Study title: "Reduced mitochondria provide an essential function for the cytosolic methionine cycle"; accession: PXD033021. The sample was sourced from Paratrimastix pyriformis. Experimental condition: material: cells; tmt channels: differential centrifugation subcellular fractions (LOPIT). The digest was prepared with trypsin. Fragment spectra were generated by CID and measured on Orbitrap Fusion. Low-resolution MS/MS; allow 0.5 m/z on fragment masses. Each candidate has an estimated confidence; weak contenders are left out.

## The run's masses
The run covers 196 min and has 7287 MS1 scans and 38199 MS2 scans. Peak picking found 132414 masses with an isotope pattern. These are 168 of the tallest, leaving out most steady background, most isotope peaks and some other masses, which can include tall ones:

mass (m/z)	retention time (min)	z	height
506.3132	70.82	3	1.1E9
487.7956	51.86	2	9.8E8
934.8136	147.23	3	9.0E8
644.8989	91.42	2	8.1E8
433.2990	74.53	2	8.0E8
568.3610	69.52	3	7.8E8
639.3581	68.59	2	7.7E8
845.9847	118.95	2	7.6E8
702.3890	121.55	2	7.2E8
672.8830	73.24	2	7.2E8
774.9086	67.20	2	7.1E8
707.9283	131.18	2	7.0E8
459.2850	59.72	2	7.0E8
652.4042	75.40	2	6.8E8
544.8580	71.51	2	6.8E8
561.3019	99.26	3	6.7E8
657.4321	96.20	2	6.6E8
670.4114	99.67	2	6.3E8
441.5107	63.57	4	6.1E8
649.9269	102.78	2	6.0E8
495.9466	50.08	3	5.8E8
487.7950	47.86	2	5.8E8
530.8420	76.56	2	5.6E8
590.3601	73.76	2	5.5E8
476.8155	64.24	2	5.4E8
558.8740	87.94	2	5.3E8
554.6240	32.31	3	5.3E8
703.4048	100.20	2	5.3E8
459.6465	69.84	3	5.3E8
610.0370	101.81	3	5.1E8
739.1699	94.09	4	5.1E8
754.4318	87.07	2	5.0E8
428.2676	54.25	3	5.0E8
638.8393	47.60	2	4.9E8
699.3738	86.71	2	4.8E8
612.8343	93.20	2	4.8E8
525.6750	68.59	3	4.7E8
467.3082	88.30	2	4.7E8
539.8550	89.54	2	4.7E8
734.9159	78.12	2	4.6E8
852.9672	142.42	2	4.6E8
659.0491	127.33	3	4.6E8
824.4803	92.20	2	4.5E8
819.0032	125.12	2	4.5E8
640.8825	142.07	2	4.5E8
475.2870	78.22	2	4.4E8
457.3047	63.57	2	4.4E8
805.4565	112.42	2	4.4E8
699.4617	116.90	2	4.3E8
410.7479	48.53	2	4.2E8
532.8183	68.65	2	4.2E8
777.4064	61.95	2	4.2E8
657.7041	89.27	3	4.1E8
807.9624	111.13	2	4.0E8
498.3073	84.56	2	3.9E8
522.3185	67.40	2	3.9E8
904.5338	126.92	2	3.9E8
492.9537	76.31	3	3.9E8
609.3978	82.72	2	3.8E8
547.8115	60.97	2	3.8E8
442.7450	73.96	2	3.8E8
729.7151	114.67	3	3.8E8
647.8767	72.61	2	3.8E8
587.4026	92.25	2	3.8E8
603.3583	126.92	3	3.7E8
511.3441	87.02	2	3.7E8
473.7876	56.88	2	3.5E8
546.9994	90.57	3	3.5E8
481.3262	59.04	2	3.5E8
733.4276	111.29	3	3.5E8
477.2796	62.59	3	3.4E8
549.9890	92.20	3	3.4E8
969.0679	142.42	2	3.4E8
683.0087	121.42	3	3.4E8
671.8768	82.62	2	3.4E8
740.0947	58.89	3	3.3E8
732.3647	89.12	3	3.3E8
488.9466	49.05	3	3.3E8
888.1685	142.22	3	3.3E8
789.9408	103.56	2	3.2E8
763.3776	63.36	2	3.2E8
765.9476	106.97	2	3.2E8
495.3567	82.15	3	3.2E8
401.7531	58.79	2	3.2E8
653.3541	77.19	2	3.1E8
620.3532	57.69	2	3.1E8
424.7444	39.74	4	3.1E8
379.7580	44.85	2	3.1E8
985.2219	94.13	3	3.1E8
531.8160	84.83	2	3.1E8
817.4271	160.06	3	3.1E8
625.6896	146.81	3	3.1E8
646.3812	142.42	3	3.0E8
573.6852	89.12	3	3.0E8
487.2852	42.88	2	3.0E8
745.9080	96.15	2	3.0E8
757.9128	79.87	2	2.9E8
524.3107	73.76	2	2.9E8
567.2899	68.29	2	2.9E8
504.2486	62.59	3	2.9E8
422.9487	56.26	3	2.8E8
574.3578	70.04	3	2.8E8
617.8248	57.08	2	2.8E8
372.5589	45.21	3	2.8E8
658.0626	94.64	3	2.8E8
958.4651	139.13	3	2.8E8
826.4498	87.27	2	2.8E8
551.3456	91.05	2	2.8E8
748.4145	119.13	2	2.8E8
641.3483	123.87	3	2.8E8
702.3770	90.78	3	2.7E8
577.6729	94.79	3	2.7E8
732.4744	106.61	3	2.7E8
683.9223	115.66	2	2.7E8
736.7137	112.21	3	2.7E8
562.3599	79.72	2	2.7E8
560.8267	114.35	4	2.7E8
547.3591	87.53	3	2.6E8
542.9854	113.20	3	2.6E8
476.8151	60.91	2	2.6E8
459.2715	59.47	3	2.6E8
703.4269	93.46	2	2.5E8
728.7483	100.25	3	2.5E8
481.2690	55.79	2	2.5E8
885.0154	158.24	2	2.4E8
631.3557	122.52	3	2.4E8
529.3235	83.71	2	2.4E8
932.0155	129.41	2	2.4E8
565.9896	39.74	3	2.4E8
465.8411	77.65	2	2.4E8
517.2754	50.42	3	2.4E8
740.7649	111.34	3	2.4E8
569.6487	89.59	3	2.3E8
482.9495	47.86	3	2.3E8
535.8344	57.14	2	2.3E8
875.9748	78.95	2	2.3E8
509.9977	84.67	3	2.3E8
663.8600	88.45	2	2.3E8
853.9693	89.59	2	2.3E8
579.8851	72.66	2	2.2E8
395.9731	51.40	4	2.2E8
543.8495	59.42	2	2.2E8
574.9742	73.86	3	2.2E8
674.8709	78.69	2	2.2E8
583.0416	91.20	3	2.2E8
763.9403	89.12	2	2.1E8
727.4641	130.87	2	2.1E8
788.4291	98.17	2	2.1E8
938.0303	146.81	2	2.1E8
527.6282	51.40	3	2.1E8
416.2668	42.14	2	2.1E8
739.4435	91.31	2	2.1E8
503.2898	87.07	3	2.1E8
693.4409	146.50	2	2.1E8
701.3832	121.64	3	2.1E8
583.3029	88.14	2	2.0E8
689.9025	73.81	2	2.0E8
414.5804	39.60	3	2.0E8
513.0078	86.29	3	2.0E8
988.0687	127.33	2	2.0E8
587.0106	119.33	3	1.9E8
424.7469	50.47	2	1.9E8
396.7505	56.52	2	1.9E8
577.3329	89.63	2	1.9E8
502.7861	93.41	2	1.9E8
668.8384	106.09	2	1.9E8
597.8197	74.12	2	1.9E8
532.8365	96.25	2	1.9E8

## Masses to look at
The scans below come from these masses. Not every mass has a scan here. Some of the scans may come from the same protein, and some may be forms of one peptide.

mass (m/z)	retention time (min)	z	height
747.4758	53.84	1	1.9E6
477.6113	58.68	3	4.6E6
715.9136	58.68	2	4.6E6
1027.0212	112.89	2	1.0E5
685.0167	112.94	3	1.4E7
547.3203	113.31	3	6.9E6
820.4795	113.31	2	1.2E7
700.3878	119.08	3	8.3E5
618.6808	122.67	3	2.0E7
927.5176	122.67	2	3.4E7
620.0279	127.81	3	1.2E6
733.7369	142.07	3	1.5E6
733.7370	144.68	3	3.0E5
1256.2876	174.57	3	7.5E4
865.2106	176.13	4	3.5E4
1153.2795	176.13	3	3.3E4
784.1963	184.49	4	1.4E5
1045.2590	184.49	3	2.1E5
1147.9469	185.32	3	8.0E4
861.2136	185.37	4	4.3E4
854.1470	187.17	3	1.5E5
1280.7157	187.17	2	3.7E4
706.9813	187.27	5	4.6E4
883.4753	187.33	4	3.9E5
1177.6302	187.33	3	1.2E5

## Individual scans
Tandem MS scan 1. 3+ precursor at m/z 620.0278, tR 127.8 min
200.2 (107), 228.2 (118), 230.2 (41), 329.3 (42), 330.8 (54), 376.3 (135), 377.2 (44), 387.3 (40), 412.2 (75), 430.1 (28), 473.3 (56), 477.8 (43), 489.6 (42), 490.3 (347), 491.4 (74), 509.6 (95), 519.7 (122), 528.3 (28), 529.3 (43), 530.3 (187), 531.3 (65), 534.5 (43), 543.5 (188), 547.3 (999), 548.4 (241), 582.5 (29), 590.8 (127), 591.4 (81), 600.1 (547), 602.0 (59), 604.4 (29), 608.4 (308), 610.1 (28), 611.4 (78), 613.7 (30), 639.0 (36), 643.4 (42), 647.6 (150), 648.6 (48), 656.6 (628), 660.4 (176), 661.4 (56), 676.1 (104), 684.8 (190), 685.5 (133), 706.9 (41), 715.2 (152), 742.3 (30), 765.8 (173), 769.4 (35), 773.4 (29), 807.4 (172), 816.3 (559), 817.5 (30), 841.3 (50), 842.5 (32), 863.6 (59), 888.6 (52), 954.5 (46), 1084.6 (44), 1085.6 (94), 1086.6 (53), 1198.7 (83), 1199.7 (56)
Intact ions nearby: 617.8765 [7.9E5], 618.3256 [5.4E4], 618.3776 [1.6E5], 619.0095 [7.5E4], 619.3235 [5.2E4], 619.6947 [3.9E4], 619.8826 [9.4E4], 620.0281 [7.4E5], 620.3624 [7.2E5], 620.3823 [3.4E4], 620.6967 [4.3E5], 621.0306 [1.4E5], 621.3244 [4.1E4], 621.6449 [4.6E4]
Peptide: NLTTPNTVIMLIGNK(tmt)
P(correct): 0.99
Source protein: Ras-related protein Rab-14 (PAPYR_848, A0ABQ8UUY7)
Fragment ions:
ion	m/z
a_2	200.2
b_2	228.2
b_3	329.3
y_4^2+	330.8
y_1	376.3
y_1 M+1	377.2
y_5^2+	387.3
b_4	430.1
y_2-NH3	473.3
b_9^2+	477.8
y_2	490.3
y_2 M+1	491.4
y_7^2+	509.6
y_3-H2O	529.3
y_3-NH3	530.3
y_3-NH3 M+1	531.3
b_10^2+	543.5
y_3	547.3
y_3 M+1	548.4
b_11-H2O^2+	590.8
b_11^2+	600.1
b_12-H2O^2+	647.6
b_12^2+	656.6
y_4	660.4
y_4 M+1	661.4
b_13-H2O^2+	676.1
b_13^2+	684.8
y_11^2+	715.2
b_7	742.3
y_12^2+	765.8
y_13-NH3^2+ or y_13-H2O^2+	807.4
y_13^2+	816.3
b_8	841.3
b_8 M+1	842.5
b_9	954.5
b_10	1085.6
b_10 M+1	1086.6
b_11	1198.7

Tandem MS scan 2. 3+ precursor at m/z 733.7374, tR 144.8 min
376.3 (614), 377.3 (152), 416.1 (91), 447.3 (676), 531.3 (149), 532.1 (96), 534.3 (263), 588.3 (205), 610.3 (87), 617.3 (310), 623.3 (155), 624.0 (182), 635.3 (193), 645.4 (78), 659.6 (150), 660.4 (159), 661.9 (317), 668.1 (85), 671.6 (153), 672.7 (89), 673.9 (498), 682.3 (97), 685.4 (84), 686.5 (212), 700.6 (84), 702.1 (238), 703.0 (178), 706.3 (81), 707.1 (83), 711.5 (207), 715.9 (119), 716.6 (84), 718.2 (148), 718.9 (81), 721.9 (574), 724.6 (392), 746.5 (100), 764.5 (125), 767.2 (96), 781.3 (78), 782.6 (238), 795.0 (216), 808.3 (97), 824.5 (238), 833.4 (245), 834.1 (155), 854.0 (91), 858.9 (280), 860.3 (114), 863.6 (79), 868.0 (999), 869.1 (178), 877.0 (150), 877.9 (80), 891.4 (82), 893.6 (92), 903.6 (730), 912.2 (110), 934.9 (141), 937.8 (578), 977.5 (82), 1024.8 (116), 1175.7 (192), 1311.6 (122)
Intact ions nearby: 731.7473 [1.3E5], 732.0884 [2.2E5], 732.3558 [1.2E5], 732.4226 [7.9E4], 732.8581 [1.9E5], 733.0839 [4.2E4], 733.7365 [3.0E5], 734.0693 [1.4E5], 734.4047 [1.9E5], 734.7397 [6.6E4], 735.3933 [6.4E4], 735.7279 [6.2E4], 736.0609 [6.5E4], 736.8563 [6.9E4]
Peptide: (tmt)-AFAEEN(deam)GLIFLETSAK(tmt)
P(correct): 0.55
Alternative assignments: something unlisted (0.45)
Source protein: Ras-related protein Rab-14 (PAPYR_848, A0ABQ8UUY7), if the peptide is right
Fragment ions:
ion	m/z
y_1	376.3
y_1 M+1	377.3
y_2	447.3
y_3	534.3
b_9^2+	588.3
y_4	635.3
y_10-H2O^2+	645.4
b_10^2+	661.9
b_11^2+	718.9
y_5	764.5
b_13-H2O^2+	824.5
b_13^2+	833.4
b_15-H2O^2+	903.6
b_9	1175.7

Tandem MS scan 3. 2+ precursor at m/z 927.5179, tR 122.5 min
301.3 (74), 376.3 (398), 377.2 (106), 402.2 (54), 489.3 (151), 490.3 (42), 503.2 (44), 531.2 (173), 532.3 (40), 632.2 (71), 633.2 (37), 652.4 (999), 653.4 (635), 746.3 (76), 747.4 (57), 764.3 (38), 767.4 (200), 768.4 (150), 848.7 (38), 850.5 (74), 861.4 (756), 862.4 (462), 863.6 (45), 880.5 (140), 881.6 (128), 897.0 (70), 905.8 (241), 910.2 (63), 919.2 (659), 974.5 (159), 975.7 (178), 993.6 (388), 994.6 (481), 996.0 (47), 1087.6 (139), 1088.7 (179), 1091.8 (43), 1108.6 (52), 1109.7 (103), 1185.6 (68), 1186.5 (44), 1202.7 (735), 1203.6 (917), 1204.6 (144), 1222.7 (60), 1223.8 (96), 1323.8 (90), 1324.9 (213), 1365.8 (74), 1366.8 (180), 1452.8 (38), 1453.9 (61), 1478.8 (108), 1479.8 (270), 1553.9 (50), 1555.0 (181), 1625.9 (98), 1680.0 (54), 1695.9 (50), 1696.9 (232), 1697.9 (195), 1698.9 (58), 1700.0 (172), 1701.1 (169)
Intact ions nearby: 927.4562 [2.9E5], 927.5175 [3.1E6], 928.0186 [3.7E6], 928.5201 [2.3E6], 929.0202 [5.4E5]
Peptide: (tmt)-ATETNDLLDYIK(tmt)
P(correct): 0.99
Source protein: Transmembrane 9 superfamily member (PAPYR_7008, A0ABQ8UI02)
Fragment ions:
ion	m/z
b_1	301.3
y_1	376.3
y_1 M+1	377.2
b_2	402.2
y_2	489.3
y_2 M+1	490.3
a_3	503.2
b_3	531.2
b_3 M+1	532.3
b_4	632.2
b_4 M+1	633.2
y_3	652.4
b_5	746.3
y_4	767.4
b_6	861.4
b_6 M+1	862.4
y_5	880.5
b_7	974.5
y_6-H2O	975.7
y_6	993.6
b_8	1087.6
y_7	1108.6
b_9-NH3	1185.6
b_9-NH3 M+1	1186.5
b_9	1202.7
y_8	1222.7
y_9	1323.8
b_10	1365.8
y_10	1452.8
b_11	1478.8
y_11	1553.9

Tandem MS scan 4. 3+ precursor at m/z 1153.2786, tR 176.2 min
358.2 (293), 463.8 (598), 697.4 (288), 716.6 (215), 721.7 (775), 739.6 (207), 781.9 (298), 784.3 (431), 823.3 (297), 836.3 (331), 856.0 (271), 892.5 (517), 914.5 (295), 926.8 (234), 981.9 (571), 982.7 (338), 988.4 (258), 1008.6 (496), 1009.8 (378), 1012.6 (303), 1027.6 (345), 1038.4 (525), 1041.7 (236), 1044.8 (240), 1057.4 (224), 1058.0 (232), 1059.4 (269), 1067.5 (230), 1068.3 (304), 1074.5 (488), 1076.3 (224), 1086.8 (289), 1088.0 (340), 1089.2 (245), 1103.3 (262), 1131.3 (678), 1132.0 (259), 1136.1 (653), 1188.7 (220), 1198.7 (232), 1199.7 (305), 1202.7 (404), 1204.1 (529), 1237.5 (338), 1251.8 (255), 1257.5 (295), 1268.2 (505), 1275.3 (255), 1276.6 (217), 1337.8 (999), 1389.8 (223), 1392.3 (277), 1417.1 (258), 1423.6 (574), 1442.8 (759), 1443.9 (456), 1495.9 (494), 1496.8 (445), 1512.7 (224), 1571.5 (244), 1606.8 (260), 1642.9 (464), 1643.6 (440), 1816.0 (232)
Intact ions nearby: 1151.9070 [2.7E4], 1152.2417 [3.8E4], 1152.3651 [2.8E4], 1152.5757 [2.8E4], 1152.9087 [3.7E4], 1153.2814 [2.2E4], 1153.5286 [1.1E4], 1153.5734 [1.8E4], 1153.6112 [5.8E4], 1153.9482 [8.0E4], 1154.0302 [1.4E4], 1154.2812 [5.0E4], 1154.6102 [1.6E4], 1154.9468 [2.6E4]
Peptide: (tmt)-LVYQGFTC(cam)PSIM(ox)PLYPYTIIASSFSK(tmt)
P(correct): 0.90
Source protein: Aspartate aminotransferase (PAPYR_10342, A0ABQ8U9X9)
Fragment ions:
ion	m/z
y_1-H2O	358.2
y_4	697.4
b_4-NH3	716.6
y_5	784.3
y_15^2+	981.9
b_15^2+	1008.6
y_16^2+ or b_7	1038.4
b_16^2+	1057.4
b_8	1198.7
b_21^2+	1337.8
y_11	1442.8
y_11 M+1	1443.9
b_11	1495.9
b_11 M+1	1496.8
b_12	1642.9
y_14	1816.0

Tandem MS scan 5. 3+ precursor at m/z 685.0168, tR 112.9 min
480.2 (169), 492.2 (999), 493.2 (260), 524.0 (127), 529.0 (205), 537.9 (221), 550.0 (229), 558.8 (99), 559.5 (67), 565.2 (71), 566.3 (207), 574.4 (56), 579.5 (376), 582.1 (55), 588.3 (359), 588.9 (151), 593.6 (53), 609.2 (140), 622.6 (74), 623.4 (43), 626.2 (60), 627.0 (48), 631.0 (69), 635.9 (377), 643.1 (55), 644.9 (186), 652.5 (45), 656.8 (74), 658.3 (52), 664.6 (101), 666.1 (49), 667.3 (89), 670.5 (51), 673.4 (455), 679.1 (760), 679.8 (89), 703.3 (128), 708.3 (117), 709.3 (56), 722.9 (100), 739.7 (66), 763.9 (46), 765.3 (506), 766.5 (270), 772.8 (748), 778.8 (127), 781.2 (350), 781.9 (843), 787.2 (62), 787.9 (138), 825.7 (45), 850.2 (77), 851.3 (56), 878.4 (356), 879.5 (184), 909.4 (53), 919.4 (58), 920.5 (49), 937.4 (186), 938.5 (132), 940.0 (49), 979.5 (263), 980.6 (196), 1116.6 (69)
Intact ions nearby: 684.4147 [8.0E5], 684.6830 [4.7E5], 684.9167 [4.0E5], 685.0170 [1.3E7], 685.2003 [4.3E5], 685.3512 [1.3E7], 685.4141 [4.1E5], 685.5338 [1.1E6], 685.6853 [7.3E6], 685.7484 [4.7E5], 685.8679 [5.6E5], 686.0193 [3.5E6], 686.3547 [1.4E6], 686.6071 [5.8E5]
Peptide: (tmt)-FDPNFSHTIGVEFGTR
P(correct): 0.99
Source protein: Ras-related protein Rab-14 (PAPYR_848, A0ABQ8UUY7)
Fragment ions:
ion	m/z
y_4	480.2
b_2	492.2
b_2 M+1	493.2
b_7^2+	537.9
y_10^2+	558.8
b_8^2+	588.3
y_5	609.2
b_9-H2O^2+	635.9
b_9^2+	644.9
b_10^2+	673.4
prec-H2O^3+	679.1
b_4	703.3
y_6	708.3
y_6 M+1	709.3
b_11^2+	722.9
y_7	765.3
y_7 M+1	766.5
b_12-NH3^2+ or b_12-H2O^2+	778.8
y_14^2+	781.2
y_8	878.4
y_8 M+1	879.5
a_6	909.4
b_6-H2O	919.4
b_6	937.4
b_6 M+1	938.5
b_15^2+	940.0
y_9	979.5
y_9 M+1	980.6
y_10	1116.6

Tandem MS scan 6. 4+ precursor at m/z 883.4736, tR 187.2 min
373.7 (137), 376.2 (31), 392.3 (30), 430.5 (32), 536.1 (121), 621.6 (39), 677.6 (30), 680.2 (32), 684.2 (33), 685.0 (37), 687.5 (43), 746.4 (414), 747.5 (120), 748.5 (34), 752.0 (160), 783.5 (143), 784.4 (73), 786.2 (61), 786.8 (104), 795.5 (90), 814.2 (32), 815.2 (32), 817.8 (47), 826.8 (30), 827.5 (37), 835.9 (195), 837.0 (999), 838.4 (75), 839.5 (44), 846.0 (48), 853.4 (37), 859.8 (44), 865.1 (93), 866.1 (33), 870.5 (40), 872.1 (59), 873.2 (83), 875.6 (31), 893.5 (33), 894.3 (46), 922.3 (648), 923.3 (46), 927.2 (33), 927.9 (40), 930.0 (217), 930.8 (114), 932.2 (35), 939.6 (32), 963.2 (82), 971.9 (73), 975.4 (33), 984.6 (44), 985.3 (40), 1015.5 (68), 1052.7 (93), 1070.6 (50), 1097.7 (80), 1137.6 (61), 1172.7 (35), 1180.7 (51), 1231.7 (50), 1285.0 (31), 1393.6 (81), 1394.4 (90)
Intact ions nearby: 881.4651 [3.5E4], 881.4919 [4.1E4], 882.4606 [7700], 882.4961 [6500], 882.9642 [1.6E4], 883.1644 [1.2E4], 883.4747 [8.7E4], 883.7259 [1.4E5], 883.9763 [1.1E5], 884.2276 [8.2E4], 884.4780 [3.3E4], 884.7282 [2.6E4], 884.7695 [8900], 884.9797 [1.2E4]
Peptide: (tmt)-VELLVSSITSDESVGLPYQYFDLPLC(cam)K(tmt)
P(correct): 0.99
Source protein: Transmembrane 9 superfamily member (PAPYR_7008, A0ABQ8UI02)
Fragment ions:
ion	m/z
y_4^2+	373.7
y_1	376.2
y_2	536.1
y_4	746.4
y_4 M+1	747.5
b_12^2+	752.0
b_5	783.5
b_5 M+1	784.4
b_13-H2O^2+ or b_13-NH3^2+	786.8
b_13^2+	795.5
b_14-H2O^2+	835.9
y_11^2+	837.0
b_6	870.5
b_15^2+	873.2
y_12^2+	893.5
y_13^2+	922.3
b_16^2+	930.0
b_8-H2O	1052.7
b_8	1070.6
y_18^2+	1180.7
b_23^2+	1393.6

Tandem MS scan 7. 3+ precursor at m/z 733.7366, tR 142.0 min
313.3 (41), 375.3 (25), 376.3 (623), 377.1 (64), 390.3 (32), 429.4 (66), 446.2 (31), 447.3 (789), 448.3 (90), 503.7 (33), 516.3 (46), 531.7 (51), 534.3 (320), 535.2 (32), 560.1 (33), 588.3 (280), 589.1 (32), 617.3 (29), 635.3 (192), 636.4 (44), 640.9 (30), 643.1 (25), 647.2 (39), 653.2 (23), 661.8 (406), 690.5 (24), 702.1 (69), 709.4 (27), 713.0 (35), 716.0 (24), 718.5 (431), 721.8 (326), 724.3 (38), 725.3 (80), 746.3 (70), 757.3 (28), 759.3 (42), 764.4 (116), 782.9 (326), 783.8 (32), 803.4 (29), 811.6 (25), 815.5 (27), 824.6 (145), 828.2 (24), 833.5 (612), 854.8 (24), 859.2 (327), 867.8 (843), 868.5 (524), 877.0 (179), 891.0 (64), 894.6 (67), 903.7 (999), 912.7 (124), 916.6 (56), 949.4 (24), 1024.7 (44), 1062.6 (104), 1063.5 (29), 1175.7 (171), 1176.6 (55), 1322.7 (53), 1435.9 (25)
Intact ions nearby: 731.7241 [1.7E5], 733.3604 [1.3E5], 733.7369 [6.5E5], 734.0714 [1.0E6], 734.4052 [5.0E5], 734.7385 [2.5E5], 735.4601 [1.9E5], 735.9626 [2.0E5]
Peptide: (tmt)-AFAEEN(deam)GLIFLETSAK(tmt)
P(correct): 0.80
Alternative assignments: something unlisted (0.20)
Source protein: Ras-related protein Rab-14 (PAPYR_848, A0ABQ8UUY7), if the peptide is right
Fragment ions:
ion	m/z
y_1	376.3
y_2-H2O	429.4
y_2	447.3
y_3-H2O	516.3
b_8^2+	531.7
y_3	534.3
y_3 M+1	535.2
b_9^2+	588.3
y_4	635.3
y_4 M+1	636.4
b_10^2+	661.8
b_11-H2O^2+	709.4
b_11^2+	718.5
b_5-H2O	759.3
y_5	764.4
b_12^2+	782.9
b_13-H2O^2+	824.6
b_13^2+	833.5
b_15-H2O^2+	903.7
b_15^2+	912.7
b_7	949.4
y_7	1024.7
b_8	1062.6
b_8 M+1	1063.5
b_9	1175.7
b_9 M+1	1176.6
b_10	1322.7
b_11	1435.9

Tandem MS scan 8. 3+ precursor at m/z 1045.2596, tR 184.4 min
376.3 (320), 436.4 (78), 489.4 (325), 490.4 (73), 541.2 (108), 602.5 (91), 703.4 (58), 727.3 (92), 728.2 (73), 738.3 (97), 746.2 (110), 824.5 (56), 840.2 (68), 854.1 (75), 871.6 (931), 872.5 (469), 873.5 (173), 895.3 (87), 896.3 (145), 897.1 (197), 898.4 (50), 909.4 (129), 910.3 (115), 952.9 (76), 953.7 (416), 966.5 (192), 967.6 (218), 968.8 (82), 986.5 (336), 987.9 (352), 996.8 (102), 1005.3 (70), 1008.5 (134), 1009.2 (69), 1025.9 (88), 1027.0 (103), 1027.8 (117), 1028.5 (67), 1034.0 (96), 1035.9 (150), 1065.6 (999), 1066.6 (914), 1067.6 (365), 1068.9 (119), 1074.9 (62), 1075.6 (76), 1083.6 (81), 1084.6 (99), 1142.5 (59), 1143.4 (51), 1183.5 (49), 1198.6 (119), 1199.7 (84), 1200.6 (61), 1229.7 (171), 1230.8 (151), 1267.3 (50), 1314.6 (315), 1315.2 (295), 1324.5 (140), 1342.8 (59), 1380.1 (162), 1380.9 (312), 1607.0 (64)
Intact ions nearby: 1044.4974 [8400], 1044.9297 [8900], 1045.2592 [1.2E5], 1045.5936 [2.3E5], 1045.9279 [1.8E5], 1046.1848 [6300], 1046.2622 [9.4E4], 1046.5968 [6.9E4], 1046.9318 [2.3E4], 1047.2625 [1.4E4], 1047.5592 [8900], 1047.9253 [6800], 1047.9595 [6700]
Peptide: (tmt)-VVYFEVVPQSIDWLSVGDPATIIK(tmt)
P(correct): 0.99
Source protein: Transmembrane 9 superfamily member (PAPYR_7008, A0ABQ8UI02)
Fragment ions:
ion	m/z
y_1	376.3
y_6^2+	436.4
y_2	489.4
y_2 M+1	490.4
y_3	602.5
y_4	703.4
y_6	871.6
y_6 M+1	872.5
b_13^2+	896.3
b_14^2+	952.9
b_6	966.5
y_16^2+ or y_7	986.5
b_15^2+	996.8
b_7	1065.6
y_18-H2O^2+	1075.6
y_18^2+	1084.6
y_9	1142.5
y_9 M+1	1143.4
y_20^2+	1198.6
y_10	1229.7
y_10 M+1	1230.8
y_11	1342.8
b_23^2+	1380.1

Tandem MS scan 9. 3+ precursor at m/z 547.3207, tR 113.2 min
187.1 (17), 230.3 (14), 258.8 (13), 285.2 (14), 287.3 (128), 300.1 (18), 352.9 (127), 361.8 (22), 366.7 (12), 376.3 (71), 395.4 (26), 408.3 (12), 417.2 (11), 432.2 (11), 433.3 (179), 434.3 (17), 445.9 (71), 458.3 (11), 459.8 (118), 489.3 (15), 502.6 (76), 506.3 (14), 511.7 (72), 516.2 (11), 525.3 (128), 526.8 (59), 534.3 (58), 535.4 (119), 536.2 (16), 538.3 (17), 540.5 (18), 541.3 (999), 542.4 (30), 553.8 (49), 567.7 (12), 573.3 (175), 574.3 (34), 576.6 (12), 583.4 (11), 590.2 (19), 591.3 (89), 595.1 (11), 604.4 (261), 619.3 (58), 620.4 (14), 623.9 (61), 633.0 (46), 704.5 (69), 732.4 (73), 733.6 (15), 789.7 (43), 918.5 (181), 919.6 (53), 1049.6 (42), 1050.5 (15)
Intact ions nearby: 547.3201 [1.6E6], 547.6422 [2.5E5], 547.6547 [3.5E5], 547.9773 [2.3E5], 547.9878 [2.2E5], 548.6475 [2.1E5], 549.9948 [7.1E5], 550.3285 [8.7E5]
Peptide: (tmt)-YIIIGEMGTGK(tmt)
P(correct): 0.99
Source protein: Ras-related protein Rab-14 (PAPYR_848, A0ABQ8UUY7)
Fragment ions:
ion	m/z
y_4-H2O^2+	287.3
y_5-H2O^2+	352.9
y_5^2+	361.8
y_1	376.3
b_5^2+	395.4
y_2	433.3
y_2 M+1	434.3
b_6^2+	459.8
b_7^2+	525.3
y_3	534.3
prec-H2O^3+	541.3
b_8^2+	553.8
y_4-H2O	573.3
y_4	591.3
b_9^2+	604.4
b_3	619.3
b_3 M+1	620.4
b_10-H2O^2+	623.9
b_10^2+	633.0
b_4	732.4
b_4 M+1	733.6
b_6	918.5
b_6 M+1	919.6
b_7	1049.6
b_7 M+1	1050.5

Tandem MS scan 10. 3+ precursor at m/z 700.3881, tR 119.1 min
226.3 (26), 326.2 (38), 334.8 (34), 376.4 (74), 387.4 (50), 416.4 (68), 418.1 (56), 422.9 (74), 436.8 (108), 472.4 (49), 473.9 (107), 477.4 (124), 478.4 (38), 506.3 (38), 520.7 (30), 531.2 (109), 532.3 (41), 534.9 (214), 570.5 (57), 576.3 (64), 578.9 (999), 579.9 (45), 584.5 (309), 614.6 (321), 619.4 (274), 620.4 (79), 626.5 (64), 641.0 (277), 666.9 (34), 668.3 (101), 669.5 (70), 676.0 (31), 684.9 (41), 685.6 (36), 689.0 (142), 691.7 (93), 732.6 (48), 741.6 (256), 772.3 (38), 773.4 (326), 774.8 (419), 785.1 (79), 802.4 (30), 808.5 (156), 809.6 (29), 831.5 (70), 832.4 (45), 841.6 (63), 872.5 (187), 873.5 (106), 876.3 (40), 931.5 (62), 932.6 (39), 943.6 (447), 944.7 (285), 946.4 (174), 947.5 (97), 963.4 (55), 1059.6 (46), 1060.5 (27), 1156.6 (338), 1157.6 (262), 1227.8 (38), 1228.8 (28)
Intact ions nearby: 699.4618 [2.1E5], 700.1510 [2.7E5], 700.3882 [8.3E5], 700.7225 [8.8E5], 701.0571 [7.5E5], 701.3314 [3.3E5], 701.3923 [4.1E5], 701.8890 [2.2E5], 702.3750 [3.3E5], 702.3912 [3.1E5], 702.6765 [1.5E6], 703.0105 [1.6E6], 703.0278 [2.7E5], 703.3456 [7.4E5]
Peptide: (tmt)-IYLPGVAPIDYHLNER
P(correct): 0.99
Source protein: Transmembrane 9 superfamily member (PAPYR_7008, A0ABQ8UI02)
Fragment ions:
ion	m/z
y_5^2+	334.8
y_3	418.1
b_6^2+ or y_11-H2O^3+	436.8
y_7^2+	473.9
b_2	506.3
y_4	531.2
y_4 M+1	532.3
y_9^2+	578.9
y_10^2+	614.6
b_3	619.4
b_3 M+1	620.4
y_5	668.3
b_5	773.4
b_12^2+	785.1
y_6	831.5
b_13^2+	841.6
b_6	872.5
b_6 M+1	873.5
b_7	943.6
b_7 M+1	944.7
y_7	946.4
y_7 M+1	947.5
y_8	1059.6
y_8 M+1	1060.5
y_9	1156.6
y_9 M+1	1157.6

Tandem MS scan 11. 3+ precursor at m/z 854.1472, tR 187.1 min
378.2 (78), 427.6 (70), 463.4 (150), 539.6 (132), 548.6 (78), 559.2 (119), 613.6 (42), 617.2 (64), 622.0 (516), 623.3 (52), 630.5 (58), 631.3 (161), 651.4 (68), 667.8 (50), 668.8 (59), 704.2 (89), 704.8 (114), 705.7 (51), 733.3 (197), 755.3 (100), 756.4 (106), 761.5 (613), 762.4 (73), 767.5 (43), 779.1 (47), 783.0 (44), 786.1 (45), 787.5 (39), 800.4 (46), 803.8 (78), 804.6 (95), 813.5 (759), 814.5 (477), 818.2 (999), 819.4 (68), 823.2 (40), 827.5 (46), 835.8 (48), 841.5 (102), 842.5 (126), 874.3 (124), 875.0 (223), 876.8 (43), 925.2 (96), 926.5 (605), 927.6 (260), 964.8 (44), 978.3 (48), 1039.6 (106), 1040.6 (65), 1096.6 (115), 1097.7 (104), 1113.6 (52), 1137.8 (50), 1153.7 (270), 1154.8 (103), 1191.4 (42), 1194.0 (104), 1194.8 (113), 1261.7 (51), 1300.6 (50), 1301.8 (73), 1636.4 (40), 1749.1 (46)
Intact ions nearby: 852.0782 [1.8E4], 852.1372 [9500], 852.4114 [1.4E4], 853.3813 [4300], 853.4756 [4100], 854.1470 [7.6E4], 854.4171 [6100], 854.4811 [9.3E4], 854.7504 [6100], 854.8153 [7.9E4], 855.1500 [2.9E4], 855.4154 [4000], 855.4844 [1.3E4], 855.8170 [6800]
Peptide: (tmt)-DVDPVVASTFFGGIIPVSELLR
P(correct): 0.99
Source protein: Uncharacterized protein (PAPYR_9488, A0ABQ8U888)
Fragment ions:
ion	m/z
b_3	559.2
y_5	617.2
b_11^2+	704.8
b_12^2+	733.3
b_5	755.3
b_13^2+	761.5
y_7	813.5
y_7 M+1	814.5
b_14^2+	818.2
b_15^2+	874.3
y_8	926.5
y_8 M+1	927.6
y_9	1039.6
y_9 M+1	1040.6
y_10	1096.6
b_9	1113.6
y_11	1153.7
y_11 M+1	1154.8
b_21^2+	1194.0
y_12	1300.6

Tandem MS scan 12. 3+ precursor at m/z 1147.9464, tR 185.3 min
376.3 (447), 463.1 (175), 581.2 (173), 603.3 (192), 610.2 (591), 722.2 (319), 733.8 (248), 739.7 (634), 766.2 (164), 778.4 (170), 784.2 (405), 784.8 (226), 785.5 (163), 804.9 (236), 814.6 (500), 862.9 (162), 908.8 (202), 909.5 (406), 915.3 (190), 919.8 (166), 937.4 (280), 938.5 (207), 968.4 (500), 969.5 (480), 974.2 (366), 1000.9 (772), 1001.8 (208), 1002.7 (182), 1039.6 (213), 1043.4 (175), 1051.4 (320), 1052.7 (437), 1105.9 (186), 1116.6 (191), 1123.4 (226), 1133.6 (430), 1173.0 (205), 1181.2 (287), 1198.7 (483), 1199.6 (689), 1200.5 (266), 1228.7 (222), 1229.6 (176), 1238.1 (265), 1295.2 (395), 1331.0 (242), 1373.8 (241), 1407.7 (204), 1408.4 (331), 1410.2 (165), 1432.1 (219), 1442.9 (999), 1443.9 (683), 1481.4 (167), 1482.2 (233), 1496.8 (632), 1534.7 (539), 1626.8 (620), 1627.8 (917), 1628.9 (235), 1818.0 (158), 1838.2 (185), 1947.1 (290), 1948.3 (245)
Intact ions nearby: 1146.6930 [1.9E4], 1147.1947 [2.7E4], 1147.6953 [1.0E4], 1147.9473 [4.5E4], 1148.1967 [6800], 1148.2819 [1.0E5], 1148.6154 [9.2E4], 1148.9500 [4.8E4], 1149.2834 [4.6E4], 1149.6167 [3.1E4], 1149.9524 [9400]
Against scan 4, this peptide measures about 16.00 Da lighter. Shared peaks include scan 4's b_8, y_5 and y_11. Moved by the same mass, divided by the ion's charge: that scan's b_12 to 1626.8, b_15^2+ to 1000.9, y_15^2+ to 974.2.
Peptide: (tmt)-LVYQGFTC(cam)PSIMPLYPYTIIASSFSK(tmt)
P(correct): 0.90
Source protein: Aspartate aminotransferase (PAPYR_10342, A0ABQ8U9X9)
Fragment ions:
ion	m/z
y_1	376.3
y_2	463.1
y_3	610.2
y_11^2+	722.2
y_5	784.2
y_14^2+	908.8
b_6	937.4
b_6 M+1	938.5
y_7	968.4
y_15^2+	974.2
b_15^2+	1000.9
b_18^2+	1181.2
b_8	1198.7
b_19-H2O^2+	1228.7
b_19^2+	1238.1
b_23-H2O^2+	1407.7
y_23-H2O^2+	1410.2
y_11	1442.9
y_11 M+1	1443.9
b_24-H2O^2+	1481.4
b_12	1626.8
y_15	1947.1
y_15 M+1	1948.3

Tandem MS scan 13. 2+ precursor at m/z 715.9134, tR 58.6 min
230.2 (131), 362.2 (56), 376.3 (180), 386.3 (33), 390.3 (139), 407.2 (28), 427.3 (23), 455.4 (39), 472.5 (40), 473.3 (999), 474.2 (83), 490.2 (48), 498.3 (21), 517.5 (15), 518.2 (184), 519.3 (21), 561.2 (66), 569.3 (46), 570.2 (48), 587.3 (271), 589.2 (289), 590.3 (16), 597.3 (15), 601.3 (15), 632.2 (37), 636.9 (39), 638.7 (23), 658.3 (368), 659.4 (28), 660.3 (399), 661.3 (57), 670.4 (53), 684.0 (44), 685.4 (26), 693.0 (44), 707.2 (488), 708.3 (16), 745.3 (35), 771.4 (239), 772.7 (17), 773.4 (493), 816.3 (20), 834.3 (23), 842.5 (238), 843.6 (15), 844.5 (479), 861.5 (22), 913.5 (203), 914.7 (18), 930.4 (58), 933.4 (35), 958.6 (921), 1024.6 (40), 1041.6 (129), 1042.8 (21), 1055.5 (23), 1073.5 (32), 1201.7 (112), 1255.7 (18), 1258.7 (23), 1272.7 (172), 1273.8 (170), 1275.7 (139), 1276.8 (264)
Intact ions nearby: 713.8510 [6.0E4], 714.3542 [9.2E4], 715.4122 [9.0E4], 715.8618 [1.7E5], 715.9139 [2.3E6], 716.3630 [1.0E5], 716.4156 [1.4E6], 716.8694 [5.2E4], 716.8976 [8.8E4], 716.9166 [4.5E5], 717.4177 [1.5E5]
Peptide: (tmt)-C(cam)QAALANPK(tmt)
P(correct): 0.99
Source protein: Transmembrane 9 superfamily member (PAPYR_7008, A0ABQ8UI02)
Fragment ions:
ion	m/z
a_1	362.2
y_1	376.3
y_5^2+	386.3
b_1	390.3
y_2-H2O	455.4
y_2	473.3
y_2 M+1	474.2
a_2	490.2
b_2	518.2
b_2 M+1	519.3
a_3	561.2
y_3-H2O	569.3
y_3-NH3	570.2
y_3	587.3
b_3	589.2
b_3 M+1	590.3
a_4	632.2
y_4	658.3
y_4 M+1	659.4
b_4	660.3
b_4 M+1	661.3
prec-H2O^2+	707.2
a_5	745.3
y_5	771.4
b_5	773.4
y_6	842.5
y_6 M+1	843.6
b_6	844.5
y_7	913.5
a_7	930.4
b_7	958.6
y_8-NH3	1024.6
y_8	1041.6
b_8	1055.5

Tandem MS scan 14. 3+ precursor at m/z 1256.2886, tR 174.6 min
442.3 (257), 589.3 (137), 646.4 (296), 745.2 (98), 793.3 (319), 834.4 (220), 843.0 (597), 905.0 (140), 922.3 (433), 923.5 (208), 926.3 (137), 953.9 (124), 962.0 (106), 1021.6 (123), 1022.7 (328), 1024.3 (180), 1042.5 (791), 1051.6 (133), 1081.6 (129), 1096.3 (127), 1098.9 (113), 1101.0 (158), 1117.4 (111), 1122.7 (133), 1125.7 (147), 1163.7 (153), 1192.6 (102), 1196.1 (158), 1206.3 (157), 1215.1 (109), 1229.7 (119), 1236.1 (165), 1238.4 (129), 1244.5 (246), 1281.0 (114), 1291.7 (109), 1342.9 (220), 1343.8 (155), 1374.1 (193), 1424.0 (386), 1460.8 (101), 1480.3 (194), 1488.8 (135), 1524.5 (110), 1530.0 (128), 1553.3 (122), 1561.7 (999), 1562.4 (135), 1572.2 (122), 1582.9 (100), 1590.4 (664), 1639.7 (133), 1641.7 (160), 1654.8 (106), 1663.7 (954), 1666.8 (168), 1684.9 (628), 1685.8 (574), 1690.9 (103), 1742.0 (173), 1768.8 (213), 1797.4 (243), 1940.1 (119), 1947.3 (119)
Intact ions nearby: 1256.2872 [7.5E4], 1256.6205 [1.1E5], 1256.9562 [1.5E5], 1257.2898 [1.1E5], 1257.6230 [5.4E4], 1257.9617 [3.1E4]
Peptide: (tmt)-QGYYANW(kyn)ILDNLPSASTSSTDEVVEFGFPLGR
P(correct): 0.35
Alternative assignments: something unlisted (0.65)
Source protein: Transmembrane 9 superfamily member (PAPYR_7008, A0ABQ8UI02), if the peptide is right
Fragment ions:
ion	m/z
y_4	442.3
y_5	589.3
y_6	646.4
y_7	793.3
b_12^2+	843.0
y_8	922.3
y_8 M+1	923.5
b_6	926.3
y_9	1021.6
y_20^2+	1042.5
y_21^2+ or b_18-H2O^2+	1098.9
b_8	1229.7
b_9	1342.9
b_9 M+1	1343.8
b_23^2+	1374.1
b_26^2+	1561.7
y_15	1639.7
b_28^2+	1663.7
b_12-H2O	1666.8
b_12	1684.9
b_12 M+1	1685.8
b_30^2+	1768.8
b_31^2+	1797.4
b_15	1940.1

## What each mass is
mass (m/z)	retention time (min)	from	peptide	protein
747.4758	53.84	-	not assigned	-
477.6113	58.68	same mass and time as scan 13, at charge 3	(tmt)-C(cam)QAALANPK(tmt)	Transmembrane 9 superfamily member (A0ABQ8UI02)
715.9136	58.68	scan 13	(tmt)-C(cam)QAALANPK(tmt)	Transmembrane 9 superfamily member (A0ABQ8UI02)
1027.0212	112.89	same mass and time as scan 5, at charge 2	(tmt)-FDPNFSHTIGVEFGTR	Ras-related protein Rab-14 (A0ABQ8UUY7)
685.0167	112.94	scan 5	(tmt)-FDPNFSHTIGVEFGTR	Ras-related protein Rab-14 (A0ABQ8UUY7)
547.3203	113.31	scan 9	(tmt)-YIIIGEMGTGK(tmt)	Ras-related protein Rab-14 (A0ABQ8UUY7)
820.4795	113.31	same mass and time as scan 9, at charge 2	(tmt)-YIIIGEMGTGK(tmt)	Ras-related protein Rab-14 (A0ABQ8UUY7)
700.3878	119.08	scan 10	(tmt)-IYLPGVAPIDYHLNER	Transmembrane 9 superfamily member (A0ABQ8UI02)
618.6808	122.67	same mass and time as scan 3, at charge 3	(tmt)-ATETNDLLDYIK(tmt)	Transmembrane 9 superfamily member (A0ABQ8UI02)
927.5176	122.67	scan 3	(tmt)-ATETNDLLDYIK(tmt)	Transmembrane 9 superfamily member (A0ABQ8UI02)
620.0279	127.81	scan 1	NLTTPNTVIMLIGNK(tmt)	Ras-related protein Rab-14 (A0ABQ8UUY7)
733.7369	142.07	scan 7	(tmt)-AFAEEN(deam)GLIFLETSAK(tmt) (uncertain)	Ras-related protein Rab-14 (A0ABQ8UUY7), if the peptide is right
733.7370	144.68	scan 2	(tmt)-AFAEEN(deam)GLIFLETSAK(tmt) (uncertain)	Ras-related protein Rab-14 (A0ABQ8UUY7), if the peptide is right
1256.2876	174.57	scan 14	(tmt)-QGYYANW(kyn)ILDNLPSASTSSTDEVVEFGFPLGR (only a guess)	Transmembrane 9 superfamily member (A0ABQ8UI02), if the peptide is right
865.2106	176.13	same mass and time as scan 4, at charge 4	(tmt)-LVYQGFTC(cam)PSIM(ox)PLYPYTIIASSFSK(tmt)	Aspartate aminotransferase (A0ABQ8U9X9)
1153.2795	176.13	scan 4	(tmt)-LVYQGFTC(cam)PSIM(ox)PLYPYTIIASSFSK(tmt)	Aspartate aminotransferase (A0ABQ8U9X9)
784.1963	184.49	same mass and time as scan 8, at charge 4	(tmt)-VVYFEVVPQSIDWLSVGDPATIIK(tmt)	Transmembrane 9 superfamily member (A0ABQ8UI02)
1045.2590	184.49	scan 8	(tmt)-VVYFEVVPQSIDWLSVGDPATIIK(tmt)	Transmembrane 9 superfamily member (A0ABQ8UI02)
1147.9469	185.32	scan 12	(tmt)-LVYQGFTC(cam)PSIMPLYPYTIIASSFSK(tmt)	Aspartate aminotransferase (A0ABQ8U9X9)
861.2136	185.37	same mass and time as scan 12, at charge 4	(tmt)-LVYQGFTC(cam)PSIMPLYPYTIIASSFSK(tmt)	Aspartate aminotransferase (A0ABQ8U9X9)
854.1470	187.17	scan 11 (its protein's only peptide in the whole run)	(tmt)-DVDPVVASTFFGGIIPVSELLR	Uncharacterized protein (A0ABQ8U888) (rests on one peptide)
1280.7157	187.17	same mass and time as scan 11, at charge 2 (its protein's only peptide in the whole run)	(tmt)-DVDPVVASTFFGGIIPVSELLR	Uncharacterized protein (A0ABQ8U888) (rests on one peptide)
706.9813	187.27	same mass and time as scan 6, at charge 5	(tmt)-VELLVSSITSDESVGLPYQYFDLPLC(cam)K(tmt)	Transmembrane 9 superfamily member (A0ABQ8UI02)
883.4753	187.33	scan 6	(tmt)-VELLVSSITSDESVGLPYQYFDLPLC(cam)K(tmt)	Transmembrane 9 superfamily member (A0ABQ8UI02)
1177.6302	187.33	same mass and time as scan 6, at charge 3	(tmt)-VELLVSSITSDESVGLPYQYFDLPLC(cam)K(tmt)	Transmembrane 9 superfamily member (A0ABQ8UI02)

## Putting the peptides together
- Scans 1, 5 and 9: 3 peptides of Ras-related protein Rab-14 (PAPYR_848, A0ABQ8UUY7). These scans cover residues 14-24, 36-51 and 111-125 of its 217 residues. Scans 2 and 7 may belong here too.
- Scans 3, 6, 8, 10 and 13: 5 peptides of Transmembrane 9 superfamily member (PAPYR_7008, A0ABQ8UI02). These scans cover residues 16-58, 115-126, 193-216 and 247-255 of its 663 residues. Scan 14 may belong here too.